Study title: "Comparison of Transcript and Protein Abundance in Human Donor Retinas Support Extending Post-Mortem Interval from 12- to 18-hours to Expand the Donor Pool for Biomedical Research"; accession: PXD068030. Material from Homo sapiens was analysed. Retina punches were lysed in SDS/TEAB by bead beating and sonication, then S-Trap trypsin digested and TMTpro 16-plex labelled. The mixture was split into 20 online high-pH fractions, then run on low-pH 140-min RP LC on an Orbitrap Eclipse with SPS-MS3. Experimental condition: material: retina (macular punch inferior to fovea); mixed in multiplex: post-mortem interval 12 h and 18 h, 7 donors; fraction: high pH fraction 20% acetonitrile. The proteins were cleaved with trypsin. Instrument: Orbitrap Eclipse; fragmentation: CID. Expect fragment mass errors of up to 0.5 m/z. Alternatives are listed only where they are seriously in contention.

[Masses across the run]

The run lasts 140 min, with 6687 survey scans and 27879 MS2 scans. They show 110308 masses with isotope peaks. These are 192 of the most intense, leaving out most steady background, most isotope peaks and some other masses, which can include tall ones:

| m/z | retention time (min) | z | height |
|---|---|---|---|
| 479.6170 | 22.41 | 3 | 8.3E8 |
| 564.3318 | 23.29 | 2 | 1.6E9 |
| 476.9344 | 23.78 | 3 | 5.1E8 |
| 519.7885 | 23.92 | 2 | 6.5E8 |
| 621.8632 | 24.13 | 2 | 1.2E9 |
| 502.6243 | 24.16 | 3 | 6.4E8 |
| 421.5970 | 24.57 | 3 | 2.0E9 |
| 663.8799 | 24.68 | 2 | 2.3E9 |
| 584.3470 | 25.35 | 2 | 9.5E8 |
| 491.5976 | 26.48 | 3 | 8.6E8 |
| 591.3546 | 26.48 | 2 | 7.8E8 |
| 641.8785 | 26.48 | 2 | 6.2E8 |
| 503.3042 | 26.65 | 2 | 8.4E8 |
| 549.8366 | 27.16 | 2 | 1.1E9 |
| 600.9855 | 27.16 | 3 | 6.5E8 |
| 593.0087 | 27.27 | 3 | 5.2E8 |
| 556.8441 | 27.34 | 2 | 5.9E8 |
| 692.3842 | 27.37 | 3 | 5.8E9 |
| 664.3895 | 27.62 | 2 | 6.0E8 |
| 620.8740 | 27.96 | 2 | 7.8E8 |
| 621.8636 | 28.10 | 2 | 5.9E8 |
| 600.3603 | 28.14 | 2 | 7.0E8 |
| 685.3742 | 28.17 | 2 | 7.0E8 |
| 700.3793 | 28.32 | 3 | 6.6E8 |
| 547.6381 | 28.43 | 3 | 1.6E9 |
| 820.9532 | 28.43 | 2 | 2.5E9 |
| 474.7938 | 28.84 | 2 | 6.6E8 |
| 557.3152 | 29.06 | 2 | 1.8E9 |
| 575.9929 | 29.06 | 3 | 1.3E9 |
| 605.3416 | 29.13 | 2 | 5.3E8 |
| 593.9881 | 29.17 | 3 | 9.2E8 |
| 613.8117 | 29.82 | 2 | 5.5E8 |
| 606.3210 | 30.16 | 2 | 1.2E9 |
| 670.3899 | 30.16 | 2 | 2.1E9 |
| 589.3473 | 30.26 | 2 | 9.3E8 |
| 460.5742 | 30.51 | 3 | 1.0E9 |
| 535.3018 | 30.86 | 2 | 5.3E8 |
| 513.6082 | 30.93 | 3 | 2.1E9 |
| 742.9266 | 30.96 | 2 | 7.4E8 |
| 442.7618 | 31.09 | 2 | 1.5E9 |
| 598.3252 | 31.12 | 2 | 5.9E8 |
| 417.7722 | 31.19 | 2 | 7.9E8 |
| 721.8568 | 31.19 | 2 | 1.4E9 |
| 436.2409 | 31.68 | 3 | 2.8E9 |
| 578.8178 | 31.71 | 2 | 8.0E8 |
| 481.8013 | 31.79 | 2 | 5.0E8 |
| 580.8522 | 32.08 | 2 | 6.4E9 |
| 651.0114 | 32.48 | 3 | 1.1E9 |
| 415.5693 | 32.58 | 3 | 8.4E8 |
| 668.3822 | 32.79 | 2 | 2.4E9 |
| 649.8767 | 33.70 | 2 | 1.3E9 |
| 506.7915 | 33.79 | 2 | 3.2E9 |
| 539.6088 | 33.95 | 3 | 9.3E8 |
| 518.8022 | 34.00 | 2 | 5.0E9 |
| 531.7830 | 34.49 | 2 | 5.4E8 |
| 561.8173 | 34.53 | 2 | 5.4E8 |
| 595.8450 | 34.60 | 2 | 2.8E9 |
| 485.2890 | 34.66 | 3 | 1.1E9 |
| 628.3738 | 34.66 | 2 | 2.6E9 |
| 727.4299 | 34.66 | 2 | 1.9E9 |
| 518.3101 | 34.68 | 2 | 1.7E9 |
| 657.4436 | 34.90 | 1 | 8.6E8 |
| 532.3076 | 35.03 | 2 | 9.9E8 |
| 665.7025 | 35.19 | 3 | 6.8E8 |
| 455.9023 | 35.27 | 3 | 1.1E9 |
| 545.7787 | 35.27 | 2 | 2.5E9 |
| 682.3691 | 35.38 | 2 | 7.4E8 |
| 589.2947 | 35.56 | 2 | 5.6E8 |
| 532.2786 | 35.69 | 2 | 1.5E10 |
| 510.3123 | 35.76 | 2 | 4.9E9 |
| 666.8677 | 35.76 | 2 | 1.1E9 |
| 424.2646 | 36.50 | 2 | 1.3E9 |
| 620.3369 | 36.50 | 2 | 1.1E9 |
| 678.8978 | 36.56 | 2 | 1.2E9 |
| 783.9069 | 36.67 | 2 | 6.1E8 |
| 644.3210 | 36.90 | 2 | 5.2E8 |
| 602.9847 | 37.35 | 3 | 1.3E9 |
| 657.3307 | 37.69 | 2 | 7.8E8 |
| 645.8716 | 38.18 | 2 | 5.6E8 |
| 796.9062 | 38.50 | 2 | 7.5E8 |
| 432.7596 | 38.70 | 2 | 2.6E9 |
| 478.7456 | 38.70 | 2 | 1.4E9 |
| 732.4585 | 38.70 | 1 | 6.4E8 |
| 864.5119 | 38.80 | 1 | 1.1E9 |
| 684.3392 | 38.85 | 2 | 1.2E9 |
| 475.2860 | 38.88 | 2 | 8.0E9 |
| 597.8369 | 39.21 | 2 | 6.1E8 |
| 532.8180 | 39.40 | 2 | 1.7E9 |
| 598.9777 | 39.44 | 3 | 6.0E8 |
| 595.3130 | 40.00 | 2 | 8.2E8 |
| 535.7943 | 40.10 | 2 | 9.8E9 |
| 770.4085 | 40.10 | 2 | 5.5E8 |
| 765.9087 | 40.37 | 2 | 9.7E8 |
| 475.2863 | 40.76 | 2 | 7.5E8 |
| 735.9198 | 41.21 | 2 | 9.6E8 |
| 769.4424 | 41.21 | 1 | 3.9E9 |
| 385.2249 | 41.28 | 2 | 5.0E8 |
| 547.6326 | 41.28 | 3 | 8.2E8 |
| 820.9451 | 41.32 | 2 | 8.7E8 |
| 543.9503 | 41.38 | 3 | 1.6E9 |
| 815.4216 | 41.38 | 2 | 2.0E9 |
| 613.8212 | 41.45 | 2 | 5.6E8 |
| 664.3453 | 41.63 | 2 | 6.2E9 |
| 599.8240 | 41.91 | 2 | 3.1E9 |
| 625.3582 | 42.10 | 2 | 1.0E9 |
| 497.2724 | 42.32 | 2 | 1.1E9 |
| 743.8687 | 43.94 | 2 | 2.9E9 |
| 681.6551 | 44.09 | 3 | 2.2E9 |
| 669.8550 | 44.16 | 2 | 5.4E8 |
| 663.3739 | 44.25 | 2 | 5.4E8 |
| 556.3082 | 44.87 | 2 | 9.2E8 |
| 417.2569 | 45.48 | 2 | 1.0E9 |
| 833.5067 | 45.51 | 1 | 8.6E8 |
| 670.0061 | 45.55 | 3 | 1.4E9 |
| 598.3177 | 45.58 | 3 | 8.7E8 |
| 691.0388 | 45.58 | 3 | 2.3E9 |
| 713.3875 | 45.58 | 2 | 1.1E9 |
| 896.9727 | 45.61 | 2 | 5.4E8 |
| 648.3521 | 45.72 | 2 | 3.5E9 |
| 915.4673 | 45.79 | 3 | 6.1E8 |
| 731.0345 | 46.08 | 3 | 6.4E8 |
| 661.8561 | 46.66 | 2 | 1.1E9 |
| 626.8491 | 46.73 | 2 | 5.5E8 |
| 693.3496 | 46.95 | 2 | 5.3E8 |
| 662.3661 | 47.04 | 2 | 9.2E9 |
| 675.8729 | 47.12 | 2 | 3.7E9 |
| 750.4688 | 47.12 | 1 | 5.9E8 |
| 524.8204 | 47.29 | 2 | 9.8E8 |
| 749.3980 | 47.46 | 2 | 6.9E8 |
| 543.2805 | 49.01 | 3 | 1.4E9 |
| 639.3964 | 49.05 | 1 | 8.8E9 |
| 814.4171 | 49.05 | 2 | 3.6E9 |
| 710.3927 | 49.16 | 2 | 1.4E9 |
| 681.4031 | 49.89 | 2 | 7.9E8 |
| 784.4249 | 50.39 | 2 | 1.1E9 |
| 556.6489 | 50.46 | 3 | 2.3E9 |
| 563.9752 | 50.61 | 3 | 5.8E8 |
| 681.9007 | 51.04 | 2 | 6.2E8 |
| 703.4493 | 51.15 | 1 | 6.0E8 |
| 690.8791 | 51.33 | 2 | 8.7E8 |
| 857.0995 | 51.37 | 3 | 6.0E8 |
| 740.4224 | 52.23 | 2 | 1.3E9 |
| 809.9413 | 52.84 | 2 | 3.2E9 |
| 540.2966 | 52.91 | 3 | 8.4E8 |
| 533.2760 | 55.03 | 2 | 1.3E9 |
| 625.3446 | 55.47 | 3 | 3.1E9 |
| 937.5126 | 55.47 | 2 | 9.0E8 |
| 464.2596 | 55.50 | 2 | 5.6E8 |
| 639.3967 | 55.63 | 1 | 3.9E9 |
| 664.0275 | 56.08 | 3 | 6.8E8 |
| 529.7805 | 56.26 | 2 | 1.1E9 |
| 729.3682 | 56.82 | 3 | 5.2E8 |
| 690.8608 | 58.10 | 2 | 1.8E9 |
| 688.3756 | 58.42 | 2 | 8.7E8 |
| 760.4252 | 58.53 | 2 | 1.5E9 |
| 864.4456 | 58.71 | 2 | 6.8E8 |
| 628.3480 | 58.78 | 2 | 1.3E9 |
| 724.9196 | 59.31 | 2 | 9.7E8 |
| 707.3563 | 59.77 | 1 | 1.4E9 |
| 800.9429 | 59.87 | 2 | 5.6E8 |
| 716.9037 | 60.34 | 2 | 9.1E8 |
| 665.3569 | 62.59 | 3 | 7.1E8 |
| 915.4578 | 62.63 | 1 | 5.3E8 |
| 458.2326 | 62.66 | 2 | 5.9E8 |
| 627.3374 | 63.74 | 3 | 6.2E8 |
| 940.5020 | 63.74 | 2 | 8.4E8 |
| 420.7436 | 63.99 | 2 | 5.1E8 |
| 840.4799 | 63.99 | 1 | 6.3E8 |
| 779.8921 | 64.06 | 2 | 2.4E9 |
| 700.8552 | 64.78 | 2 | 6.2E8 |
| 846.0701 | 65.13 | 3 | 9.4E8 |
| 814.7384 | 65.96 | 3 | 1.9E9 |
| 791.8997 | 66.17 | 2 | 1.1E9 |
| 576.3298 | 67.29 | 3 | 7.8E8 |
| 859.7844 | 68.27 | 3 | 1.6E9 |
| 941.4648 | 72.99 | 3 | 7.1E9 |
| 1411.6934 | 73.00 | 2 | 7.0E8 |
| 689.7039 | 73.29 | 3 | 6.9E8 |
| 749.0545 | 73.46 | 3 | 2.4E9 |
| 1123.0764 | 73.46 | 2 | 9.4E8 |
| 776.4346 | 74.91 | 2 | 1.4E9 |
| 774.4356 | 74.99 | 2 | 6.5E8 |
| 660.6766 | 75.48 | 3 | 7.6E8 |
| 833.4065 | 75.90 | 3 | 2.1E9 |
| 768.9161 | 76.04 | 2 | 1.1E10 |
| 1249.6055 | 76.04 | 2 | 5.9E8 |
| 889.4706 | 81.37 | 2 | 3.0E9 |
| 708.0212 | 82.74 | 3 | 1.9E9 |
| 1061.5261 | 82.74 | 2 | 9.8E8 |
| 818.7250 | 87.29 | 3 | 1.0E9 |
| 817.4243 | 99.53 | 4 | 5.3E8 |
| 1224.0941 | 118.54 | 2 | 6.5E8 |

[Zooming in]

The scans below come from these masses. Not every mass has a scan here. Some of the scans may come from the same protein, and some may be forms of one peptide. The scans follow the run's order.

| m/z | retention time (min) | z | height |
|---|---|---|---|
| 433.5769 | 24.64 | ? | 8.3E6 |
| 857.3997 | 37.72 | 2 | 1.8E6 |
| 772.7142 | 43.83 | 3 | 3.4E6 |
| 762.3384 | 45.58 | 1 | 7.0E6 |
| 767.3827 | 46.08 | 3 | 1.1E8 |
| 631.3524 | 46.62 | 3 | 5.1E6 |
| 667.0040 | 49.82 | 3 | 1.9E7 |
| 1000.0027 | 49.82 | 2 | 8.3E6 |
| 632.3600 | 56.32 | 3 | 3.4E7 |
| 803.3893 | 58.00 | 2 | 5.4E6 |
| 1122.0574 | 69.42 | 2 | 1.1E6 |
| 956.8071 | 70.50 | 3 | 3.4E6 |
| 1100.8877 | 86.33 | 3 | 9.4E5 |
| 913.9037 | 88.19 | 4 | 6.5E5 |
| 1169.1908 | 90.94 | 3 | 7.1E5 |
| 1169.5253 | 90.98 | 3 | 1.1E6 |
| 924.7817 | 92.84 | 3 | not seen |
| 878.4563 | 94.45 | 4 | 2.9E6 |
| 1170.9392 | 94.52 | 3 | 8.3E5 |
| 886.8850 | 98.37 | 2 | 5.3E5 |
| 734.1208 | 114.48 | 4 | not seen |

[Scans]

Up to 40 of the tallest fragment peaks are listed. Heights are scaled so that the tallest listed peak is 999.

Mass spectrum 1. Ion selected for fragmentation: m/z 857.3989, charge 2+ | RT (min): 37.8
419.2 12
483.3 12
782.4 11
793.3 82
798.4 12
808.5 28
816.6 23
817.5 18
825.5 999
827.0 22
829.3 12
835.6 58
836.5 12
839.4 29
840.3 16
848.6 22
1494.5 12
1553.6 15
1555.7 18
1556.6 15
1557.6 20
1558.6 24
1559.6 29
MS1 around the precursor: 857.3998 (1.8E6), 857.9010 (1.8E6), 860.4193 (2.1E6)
Putative IDs:
- [+304.2071]-NYSEM[+15.9949]YVTC[+57.0215]AR | 0.60
- another sequence or form | 0.40
Source protein: Regucalcin (RGN, Q15493), if the peptide is right
Fragment annotation:
419.2: b1
798.4: b4
848.6: prec-H2O++

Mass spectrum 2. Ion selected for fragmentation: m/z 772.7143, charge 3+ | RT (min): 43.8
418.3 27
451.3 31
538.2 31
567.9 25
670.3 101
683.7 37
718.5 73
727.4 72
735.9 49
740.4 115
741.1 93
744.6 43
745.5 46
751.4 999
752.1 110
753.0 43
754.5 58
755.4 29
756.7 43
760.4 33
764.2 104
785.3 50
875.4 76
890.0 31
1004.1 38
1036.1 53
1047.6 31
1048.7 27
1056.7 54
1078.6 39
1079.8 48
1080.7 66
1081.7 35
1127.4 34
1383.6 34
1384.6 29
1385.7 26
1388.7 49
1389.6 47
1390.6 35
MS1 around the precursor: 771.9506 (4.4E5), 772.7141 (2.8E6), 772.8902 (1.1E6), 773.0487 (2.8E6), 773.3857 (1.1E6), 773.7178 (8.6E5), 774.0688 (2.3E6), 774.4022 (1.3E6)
Putative IDs:
- [+304.2071]-RPM[+15.9949]SGEYGPASVPEYEAR | 0.90
Source protein: Soluble lamin-associated protein of 75 kDa (FAM169A, Q9Y6X4)
Fragment annotation:
538.2: y4
670.3: y12++
727.4: b11++
764.2: y6
890.0: b14++
1036.1: b16++

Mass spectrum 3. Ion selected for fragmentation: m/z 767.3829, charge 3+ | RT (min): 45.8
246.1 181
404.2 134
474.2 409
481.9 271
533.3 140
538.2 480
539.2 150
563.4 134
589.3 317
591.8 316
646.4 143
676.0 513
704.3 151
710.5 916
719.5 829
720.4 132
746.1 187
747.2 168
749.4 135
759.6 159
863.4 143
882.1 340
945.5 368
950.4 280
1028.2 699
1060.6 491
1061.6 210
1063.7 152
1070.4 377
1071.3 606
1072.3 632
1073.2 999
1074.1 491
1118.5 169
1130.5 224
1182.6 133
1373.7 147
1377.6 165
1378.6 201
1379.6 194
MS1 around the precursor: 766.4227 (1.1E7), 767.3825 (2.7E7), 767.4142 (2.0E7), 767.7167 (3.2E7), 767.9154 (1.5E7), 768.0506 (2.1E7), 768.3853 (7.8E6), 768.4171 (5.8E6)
Relative to scan 2, the neutral mass is about 15.99 Da lighter. Shared peaks include that scan's y4. Moved by the same mass, divided by the ion's charge: scan 2's b11++ to 719.5, b14++ to 882.1, b16++ to 1028.2.
Putative IDs:
- [+304.2071]-RPMSGEYGPASVPEYEAR | 0.90
Source protein: Soluble lamin-associated protein of 75 kDa (FAM169A, Q9Y6X4)
Fragment annotation:
246.1: y2
481.9: b6++
538.2: y4
539.2: y4 isotope
563.4: b7++
591.8: b8++
676.0: b10++
710.5: b11-H2O++
719.5: b11++
863.4: y7
882.1: b14++
945.5: b6-NH3
950.4: y8
1028.2: b16++
1063.7: b17++
1118.5: y10
1182.6: b8

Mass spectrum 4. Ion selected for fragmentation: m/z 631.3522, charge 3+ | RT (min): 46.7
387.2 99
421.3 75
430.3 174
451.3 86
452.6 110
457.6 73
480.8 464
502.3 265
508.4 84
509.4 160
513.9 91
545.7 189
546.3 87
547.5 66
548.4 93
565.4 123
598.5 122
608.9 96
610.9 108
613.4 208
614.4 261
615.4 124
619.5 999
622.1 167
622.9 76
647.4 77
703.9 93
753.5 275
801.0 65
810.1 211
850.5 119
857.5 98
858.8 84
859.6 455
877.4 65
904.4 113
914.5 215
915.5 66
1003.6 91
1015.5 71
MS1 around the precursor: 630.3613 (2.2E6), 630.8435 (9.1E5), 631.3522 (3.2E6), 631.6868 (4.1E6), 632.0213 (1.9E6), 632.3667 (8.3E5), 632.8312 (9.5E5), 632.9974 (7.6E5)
Putative IDs:
- [+304.2071]-EIQTTTGN[+0.9840]QQVLVR | 0.50
- [+304.2071]-EIQTTTGNQ[+0.9840]QVLVR | 0.25
- [+304.2071]-EIQTTTGNQQ[+0.9840]VLVR | 0.20
Source protein: Retinol dehydrogenase 11 (RDH11, Q8TC12)
Fragment annotation, assuming the first:
387.2: y3
457.6: y8++
508.4: y9++
509.4: b7-H2O++
614.4: y5
615.4: y5 isotope
647.4: a3
703.9: b10++
753.5: b11++
801.0: b12-H2O++
810.1: b12++
850.5: b13-H2O++
857.5: y7
859.6: b13++
877.4: b5
914.5: y8
915.5: y8 isotope
1015.5: y9

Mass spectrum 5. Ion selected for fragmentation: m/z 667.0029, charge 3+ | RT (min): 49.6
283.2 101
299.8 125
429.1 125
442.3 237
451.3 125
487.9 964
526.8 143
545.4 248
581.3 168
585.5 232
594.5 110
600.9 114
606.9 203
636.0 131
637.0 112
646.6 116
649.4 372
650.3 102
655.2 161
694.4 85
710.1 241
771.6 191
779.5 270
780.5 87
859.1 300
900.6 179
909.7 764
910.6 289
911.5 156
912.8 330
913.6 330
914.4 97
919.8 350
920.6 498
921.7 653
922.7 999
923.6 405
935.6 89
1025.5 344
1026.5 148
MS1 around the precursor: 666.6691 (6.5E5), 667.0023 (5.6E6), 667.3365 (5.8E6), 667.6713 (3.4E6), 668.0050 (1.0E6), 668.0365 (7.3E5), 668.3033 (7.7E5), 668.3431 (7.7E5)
Putative IDs:
- [+304.2071]-FELSEN[+0.9840]C[+57.0215]SERPGLR | 0.99
Source protein: Dynactin subunit 1 (DCTN1, Q14203)
Fragment annotation:
299.8: y5++
442.3: y4
487.9: y8++
545.4: y9++
581.3: b2
600.9: y10-H2O++
694.4: b3
710.1: y12++
779.5: b10++
912.8: b13++
1025.5: b6
1026.5: b6 isotope

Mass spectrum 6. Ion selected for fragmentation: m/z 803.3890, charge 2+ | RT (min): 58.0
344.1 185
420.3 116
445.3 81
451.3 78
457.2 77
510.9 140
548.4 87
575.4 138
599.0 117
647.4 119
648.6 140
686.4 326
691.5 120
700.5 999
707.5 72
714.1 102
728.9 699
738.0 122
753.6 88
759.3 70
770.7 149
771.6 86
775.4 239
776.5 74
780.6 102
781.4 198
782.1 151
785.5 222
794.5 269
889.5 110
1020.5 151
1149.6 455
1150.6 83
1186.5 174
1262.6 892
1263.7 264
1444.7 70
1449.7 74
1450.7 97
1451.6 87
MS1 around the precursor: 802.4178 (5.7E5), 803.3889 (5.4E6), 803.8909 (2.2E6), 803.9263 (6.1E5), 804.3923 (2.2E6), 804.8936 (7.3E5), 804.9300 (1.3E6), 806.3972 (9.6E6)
Putative IDs:
- [+304.2071]-DGGLQNMELHGM | 0.99
Source protein: Coatomer subunit delta (ARCN1, P48444)
Fragment annotation:
344.1: y3
420.3: b1
457.2: y4
647.4: b4
700.5: b10++
728.9: b11++
775.4: b5
776.5: b5 isotope
794.5: prec-H2O++
889.5: b6
1020.5: b7
1149.6: b8
1150.6: b8 isotope
1186.5: y11
1262.6: b9
1263.7: b9 isotope

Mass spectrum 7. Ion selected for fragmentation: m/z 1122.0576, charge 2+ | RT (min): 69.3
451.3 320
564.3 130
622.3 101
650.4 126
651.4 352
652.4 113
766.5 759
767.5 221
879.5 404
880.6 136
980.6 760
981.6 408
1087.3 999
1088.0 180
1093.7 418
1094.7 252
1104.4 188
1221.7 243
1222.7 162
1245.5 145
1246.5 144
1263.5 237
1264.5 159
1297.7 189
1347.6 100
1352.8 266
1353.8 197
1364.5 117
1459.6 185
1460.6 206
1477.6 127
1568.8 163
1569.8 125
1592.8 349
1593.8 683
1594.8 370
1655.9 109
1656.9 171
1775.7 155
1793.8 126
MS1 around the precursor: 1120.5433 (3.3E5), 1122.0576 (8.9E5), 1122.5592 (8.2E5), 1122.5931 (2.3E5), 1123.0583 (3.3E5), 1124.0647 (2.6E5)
Putative IDs:
- TEDNQSSEMQLTIDSLK[+304.2071] | 0.99
Source protein: Soluble lamin-associated protein of 75 kDa (FAM169A, Q9Y6X4)
Fragment annotation:
451.3: y1
564.3: y2
651.4: y3
652.4: y3 isotope
766.5: y4
767.5: y4 isotope
879.5: y5
880.6: y5 isotope
980.6: y6
981.6: y6 isotope
1093.7: y7
1094.7: y7 isotope
1221.7: y8
1222.7: y8 isotope
1245.5: b11-H2O
1263.5: b11
1264.5: b11 isotope
1347.6: b12-NH3
1352.8: y9
1353.8: y9 isotope
1364.5: b12
1459.6: b13-H2O
1460.6: b13-NH3
1477.6: b13
1568.8: y11
1569.8: y11 isotope
1592.8: b14
1655.9: y12
1775.7: b16-NH3

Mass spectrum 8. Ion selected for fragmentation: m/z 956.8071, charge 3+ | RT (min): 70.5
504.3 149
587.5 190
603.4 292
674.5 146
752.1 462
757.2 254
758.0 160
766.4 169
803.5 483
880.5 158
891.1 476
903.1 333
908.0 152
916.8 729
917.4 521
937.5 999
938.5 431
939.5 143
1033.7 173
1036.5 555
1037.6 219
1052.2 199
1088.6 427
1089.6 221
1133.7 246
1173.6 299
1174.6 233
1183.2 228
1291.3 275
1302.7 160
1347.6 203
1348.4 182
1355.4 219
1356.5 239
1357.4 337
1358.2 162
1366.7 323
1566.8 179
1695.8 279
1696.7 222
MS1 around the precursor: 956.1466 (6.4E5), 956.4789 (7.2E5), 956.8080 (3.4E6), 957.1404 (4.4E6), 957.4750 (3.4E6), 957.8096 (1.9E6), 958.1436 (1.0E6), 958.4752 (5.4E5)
Putative IDs:
- [+304.2071]-AVQAELGDYDAEEHVGNYVSELR | 0.99
Source protein: Band 4.1-like protein 1 (EPB41L1, Q9H4G0)
Fragment annotation:
504.3: y4
587.5: y10++
603.4: y5 or b3
674.5: b4
752.1: y13++
766.4: y6
803.5: b5
880.5: y7
891.1: y15++
908.0: b14-H2O++
916.8: b14++
937.5: y8
938.5: y8 isotope
1033.7: y18++
1036.5: y9
1037.6: y9 isotope
1052.2: b17++
1088.6: b8
1089.6: b8 isotope
1133.7: b18++ or y20++
1173.6: y10
1174.6: y10 isotope
1183.2: b19++
1291.3: b21++
1302.7: y11
1347.6: b22++
1366.7: b10
1566.8: b12
1695.8: b13
1696.7: b13 isotope

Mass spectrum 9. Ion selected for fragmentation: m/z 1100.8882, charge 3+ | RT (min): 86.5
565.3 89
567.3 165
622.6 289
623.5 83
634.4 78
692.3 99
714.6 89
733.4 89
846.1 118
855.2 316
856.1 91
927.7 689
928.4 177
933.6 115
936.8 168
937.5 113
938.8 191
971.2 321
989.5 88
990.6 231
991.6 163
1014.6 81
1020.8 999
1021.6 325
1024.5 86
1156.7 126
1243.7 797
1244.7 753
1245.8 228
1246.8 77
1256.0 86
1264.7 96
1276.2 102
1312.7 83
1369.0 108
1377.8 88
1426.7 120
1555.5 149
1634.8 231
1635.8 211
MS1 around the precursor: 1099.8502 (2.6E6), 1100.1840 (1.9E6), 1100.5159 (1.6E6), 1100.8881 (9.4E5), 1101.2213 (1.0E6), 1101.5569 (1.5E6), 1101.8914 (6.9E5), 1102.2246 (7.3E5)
Putative IDs:
- [+304.2071]-EEEPAEFQIDDTYSVPGVGTVVSGTTLR | 0.90
Source protein: GTP-binding protein 1 (GTPBP1, O00178)
Fragment annotation:
622.6: y13++
634.4: y6
692.3: b3
733.4: y7
855.2: b12++
933.6: y9
971.2: b14-H2O++
989.5: b6
990.6: y10
991.6: y10 isotope
1020.8: b15-H2O++
1243.7: y13
1244.7: y13 isotope
1264.7: b8
1377.8: b9 or b23++

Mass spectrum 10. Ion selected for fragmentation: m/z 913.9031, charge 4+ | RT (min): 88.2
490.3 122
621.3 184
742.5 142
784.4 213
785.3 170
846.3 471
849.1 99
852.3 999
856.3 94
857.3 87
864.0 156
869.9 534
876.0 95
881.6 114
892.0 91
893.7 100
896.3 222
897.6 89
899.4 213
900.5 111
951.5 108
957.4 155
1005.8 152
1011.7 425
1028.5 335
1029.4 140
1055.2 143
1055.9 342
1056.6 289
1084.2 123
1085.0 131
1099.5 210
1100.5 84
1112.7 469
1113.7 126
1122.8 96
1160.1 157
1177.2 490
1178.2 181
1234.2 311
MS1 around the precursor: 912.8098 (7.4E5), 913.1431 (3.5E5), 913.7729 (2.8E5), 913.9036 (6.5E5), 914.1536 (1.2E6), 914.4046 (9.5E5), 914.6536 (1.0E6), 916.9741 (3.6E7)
Putative IDs:
- [+304.2071]-M[+15.9949]AFPVDMLENC[+57.0215]SHEELENSAEDYMSDLR | 0.45
- [+304.2071]-MAFPVDM[+15.9949]LENC[+57.0215]SHEELENSAEDYMSDLR | 0.45
Source protein: Soluble lamin-associated protein of 75 kDa (FAM169A, Q9Y6X4)
Fragment annotation, assuming the first:
490.3: y4
621.3: y5
784.4: y6
899.4: y7
900.5: y7 isotope
1028.5: y8
1029.4: y8 isotope
1055.9: b15++
1099.5: y9
1100.5: y9 isotope
1112.7: b16++
1177.2: b17++
1234.2: b18++

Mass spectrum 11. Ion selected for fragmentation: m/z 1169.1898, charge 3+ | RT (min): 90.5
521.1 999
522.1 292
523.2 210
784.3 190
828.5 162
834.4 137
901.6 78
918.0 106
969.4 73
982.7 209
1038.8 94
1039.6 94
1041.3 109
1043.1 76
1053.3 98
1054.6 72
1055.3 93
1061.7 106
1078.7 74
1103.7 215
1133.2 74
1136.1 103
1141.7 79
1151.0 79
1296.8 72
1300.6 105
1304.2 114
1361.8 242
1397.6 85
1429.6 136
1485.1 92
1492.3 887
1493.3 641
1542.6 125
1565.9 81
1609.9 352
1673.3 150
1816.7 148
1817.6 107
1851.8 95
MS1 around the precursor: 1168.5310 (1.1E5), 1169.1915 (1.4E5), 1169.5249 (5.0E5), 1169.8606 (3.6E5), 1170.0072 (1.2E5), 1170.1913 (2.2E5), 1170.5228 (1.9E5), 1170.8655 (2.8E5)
Putative IDs:
- [+304.2071]-AFPVDMLENC[+57.0215]SHEELENSAEDYMSDLR | 0.90
Source protein: Soluble lamin-associated protein of 75 kDa (FAM169A, Q9Y6X4)
Fragment annotation:
784.3: y6
834.4: b5
918.0: b13++
969.4: y16++
982.7: b14++
1078.7: b7
1103.7: b16++
1141.7: y19-NH3++
1300.6: y11
1304.2: b20++
1361.8: b21++
1429.6: y12
1492.3: y25++
1542.6: y13
1565.9: y26++
1609.9: b25++

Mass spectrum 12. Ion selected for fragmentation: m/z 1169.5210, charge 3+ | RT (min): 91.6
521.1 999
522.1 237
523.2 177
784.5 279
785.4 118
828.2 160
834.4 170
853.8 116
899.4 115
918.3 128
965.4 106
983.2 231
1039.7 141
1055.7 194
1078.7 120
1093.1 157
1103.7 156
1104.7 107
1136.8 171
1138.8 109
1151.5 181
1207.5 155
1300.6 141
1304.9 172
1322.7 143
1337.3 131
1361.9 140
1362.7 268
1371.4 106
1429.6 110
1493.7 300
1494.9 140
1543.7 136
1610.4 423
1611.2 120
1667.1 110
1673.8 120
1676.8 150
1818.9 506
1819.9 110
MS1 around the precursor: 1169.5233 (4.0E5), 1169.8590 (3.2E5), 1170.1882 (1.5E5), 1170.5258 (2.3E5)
Against scan 11, the neutral mass is about 0.99 Da heavier. The peaks in common include that scan's b5, b7, b13++, b14++, b25++, y6, y11 and y12.
Putative IDs:
- [+304.2071]-AFPVDMLEN[+0.9840]C[+57.0215]SHEELENSAEDYMSDLR | 0.98
Source protein: Soluble lamin-associated protein of 75 kDa (FAM169A, Q9Y6X4)
Fragment annotation:
784.5: y6
785.4: y6 isotope
834.4: b5
853.8: b12++
899.4: y7
918.3: b13++
965.4: b6
983.2: b14++
1039.7: b15++
1078.7: b7
1093.1: y18++
1207.5: b8
1300.6: y11
1304.9: b20++
1322.7: b9
1337.3: y22++
1429.6: y12
1543.7: b24-H2O++
1610.4: b25++
1667.1: b26++

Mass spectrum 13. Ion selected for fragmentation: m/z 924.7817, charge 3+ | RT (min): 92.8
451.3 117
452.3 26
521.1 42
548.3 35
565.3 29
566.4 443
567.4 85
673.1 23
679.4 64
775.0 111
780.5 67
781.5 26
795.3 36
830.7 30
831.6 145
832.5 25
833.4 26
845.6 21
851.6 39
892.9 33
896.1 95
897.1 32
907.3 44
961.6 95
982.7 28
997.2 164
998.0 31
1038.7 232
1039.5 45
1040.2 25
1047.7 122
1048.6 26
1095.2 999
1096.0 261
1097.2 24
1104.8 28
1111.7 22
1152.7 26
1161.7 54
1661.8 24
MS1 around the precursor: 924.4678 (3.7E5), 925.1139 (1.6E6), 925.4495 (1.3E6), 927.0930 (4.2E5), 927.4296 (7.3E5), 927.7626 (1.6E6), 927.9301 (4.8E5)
Putative IDs:
- [+304.2071]-YMEEM[+15.9949]ADTADAIEMATLDK[+304.2071] | 0.45
- [+304.2071]-YM[+15.9949]EEMADTADAIEMATLDK[+304.2071] | 0.45
Source protein: Dynactin subunit 1 (DCTN1, Q14203)
Fragment annotation, assuming the first:
451.3: y1
452.3: y1 isotope
548.3: y2-H2O
566.4: y2
567.4: y2 isotope
679.4: y3
775.0: b11++
780.5: y4
781.5: y4 isotope
831.6: b12++
833.4: y5-H2O
851.6: y5
896.1: b13++
961.6: b14++
982.7: y6
997.2: b15++
1038.7: b16-H2O++
1047.7: b16++
1095.2: b17-H2O++
1111.7: y7
1152.7: b18-H2O++
1161.7: b18++
1661.8: b12

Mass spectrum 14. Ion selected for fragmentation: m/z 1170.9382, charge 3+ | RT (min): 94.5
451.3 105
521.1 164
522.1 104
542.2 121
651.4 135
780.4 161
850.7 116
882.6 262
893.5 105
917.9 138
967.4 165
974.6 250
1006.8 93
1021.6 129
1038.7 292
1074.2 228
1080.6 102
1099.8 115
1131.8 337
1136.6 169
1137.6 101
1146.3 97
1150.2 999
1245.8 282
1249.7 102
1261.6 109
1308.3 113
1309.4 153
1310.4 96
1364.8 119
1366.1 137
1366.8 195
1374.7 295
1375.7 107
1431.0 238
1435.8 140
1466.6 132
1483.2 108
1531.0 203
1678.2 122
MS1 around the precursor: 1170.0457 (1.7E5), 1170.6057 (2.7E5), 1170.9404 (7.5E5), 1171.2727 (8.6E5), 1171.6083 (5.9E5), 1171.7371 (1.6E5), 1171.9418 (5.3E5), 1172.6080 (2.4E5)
Putative IDs:
- [+304.2071]-EK[+304.2071]EFEETM[+15.9949]DALQADIDQLEAEK[+304.2071] | 0.99
Source protein: Dynactin subunit 1 (DCTN1, Q14203)
Fragment annotation:
451.3: y1
651.4: y3
780.4: y4
882.6: b9++
893.5: y5
974.6: b11++
1021.6: y6
1038.7: b12++
1074.2: b13++
1131.8: b14++
1136.6: y7
1137.6: y7 isotope
1245.8: b16++
1249.7: y8
1364.8: y9
1366.1: b18++
1431.0: b19++
1435.8: y10
1466.6: b20++
1531.0: b21++

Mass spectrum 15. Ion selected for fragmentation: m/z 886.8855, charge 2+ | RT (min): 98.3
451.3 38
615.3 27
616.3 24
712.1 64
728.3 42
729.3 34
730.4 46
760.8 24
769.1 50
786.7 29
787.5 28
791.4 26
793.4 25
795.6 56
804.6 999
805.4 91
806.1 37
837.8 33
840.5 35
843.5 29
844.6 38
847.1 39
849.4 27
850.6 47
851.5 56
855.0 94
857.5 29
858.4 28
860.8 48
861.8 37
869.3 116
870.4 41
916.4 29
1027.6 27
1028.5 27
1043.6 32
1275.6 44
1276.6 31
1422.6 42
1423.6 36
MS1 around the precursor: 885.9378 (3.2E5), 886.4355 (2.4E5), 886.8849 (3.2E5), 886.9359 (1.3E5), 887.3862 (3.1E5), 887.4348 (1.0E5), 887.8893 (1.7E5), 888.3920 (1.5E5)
Putative IDs:
- [+304.2071]-FDFDSDEDFNAF | 0.80
- another sequence or form | 0.20
Source protein: Exportin-5 (XPO5, Q9HAV4), if the peptide is right
Fragment annotation:
857.5: y7
916.4: b5
1275.6: b8
1276.6: b8 isotope
1422.6: b9
1423.6: b9 isotope

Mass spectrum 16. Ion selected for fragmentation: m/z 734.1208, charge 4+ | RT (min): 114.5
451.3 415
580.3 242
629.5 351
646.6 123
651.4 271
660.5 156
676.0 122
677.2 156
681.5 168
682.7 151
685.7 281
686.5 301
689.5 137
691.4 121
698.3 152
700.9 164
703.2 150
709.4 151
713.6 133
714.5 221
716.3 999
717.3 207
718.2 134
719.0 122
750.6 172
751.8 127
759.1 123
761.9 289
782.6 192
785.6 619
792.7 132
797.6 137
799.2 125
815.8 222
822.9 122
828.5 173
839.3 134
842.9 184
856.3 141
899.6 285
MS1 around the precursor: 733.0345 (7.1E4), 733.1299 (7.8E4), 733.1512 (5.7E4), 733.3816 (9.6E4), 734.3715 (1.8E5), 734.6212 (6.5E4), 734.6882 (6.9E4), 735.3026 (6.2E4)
Relative to scan 14, the neutral mass is about 577.34 Da lighter. Shared peaks include that scan's y1 and y3. Shifted by that mass, divided by the ion's charge: that scan's b13++ to 785.6 (b11++ here), b14++ to 842.9 (b12++ here).
Putative IDs:
- [+304.2071]-EFEETMDALQADIDQLEAEK[+304.2071] | 0.90
Source protein: Dynactin subunit 1 (DCTN1, Q14203)
Fragment annotation:
451.3: y1
580.3: y2
629.5: b8++
651.4: y3
782.6: y11++
785.6: b11++
839.3: b4 or y12++
842.9: b12++
899.6: b13++

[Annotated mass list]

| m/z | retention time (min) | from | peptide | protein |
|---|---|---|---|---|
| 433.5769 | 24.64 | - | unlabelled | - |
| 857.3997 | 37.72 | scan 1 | [+304.2071]-NYSEM[+15.9949]YVTC[+57.0215]AR (uncertain) | RGN, if the peptide is right |
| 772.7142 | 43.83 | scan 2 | [+304.2071]-RPM[+15.9949]SGEYGPASVPEYEAR | FAM169A |
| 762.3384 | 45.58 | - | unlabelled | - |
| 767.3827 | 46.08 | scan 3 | [+304.2071]-RPMSGEYGPASVPEYEAR | FAM169A |
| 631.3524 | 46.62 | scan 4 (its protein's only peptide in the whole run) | [+304.2071]-EIQTTTGN[+0.9840]QQVLVR (site uncertain) | RDH11 (rests on one peptide) |
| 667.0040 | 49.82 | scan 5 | [+304.2071]-FELSEN[+0.9840]C[+57.0215]SERPGLR | DCTN1 |
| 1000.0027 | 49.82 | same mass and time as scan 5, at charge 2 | [+304.2071]-FELSEN[+0.9840]C[+57.0215]SERPGLR | DCTN1 |
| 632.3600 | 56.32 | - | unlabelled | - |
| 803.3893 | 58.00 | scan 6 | [+304.2071]-DGGLQNMELHGM | ARCN1 |
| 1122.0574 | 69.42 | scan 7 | TEDNQSSEMQLTIDSLK[+304.2071] | FAM169A |
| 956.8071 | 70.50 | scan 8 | [+304.2071]-AVQAELGDYDAEEHVGNYVSELR | EPB41L1 |
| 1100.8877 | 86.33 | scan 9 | [+304.2071]-EEEPAEFQIDDTYSVPGVGTVVSGTTLR | GTPBP1 |
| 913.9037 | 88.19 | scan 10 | [+304.2071]-M[+15.9949]AFPVDMLENC[+57.0215]SHEELENSAEDYMSDLR (site uncertain) | FAM169A |
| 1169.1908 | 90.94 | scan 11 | [+304.2071]-AFPVDMLENC[+57.0215]SHEELENSAEDYMSDLR | FAM169A |
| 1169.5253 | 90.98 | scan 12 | [+304.2071]-AFPVDMLEN[+0.9840]C[+57.0215]SHEELENSAEDYMSDLR | FAM169A |
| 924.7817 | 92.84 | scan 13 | [+304.2071]-YMEEM[+15.9949]ADTADAIEMATLDK[+304.2071] (site uncertain) | DCTN1 |
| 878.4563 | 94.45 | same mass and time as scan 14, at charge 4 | [+304.2071]-EK[+304.2071]EFEETM[+15.9949]DALQADIDQLEAEK[+304.2071] | DCTN1 |
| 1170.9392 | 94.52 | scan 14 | [+304.2071]-EK[+304.2071]EFEETM[+15.9949]DALQADIDQLEAEK[+304.2071] | DCTN1 |
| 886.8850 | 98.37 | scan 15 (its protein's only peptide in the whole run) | [+304.2071]-FDFDSDEDFNAF (uncertain) | XPO5, if the peptide is right (rests on one peptide) |
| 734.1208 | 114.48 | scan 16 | [+304.2071]-EFEETMDALQADIDQLEAEK[+304.2071] | DCTN1 |

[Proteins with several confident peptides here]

- Scans 2, 3, 7, 10, 11 and 12: 4 peptides of Soluble lamin-associated protein of 75 kDa (FAM169A, Q9Y6X4). These scans cover residues 1-28 and 275-309 of its 670 residues.
- Scans 5, 13, 14 and 16: 4 peptides of Dynactin subunit 1 (DCTN1, Q14203). These scans cover residues 293-311, 630-643 and 1009-1030 of its 1278 residues.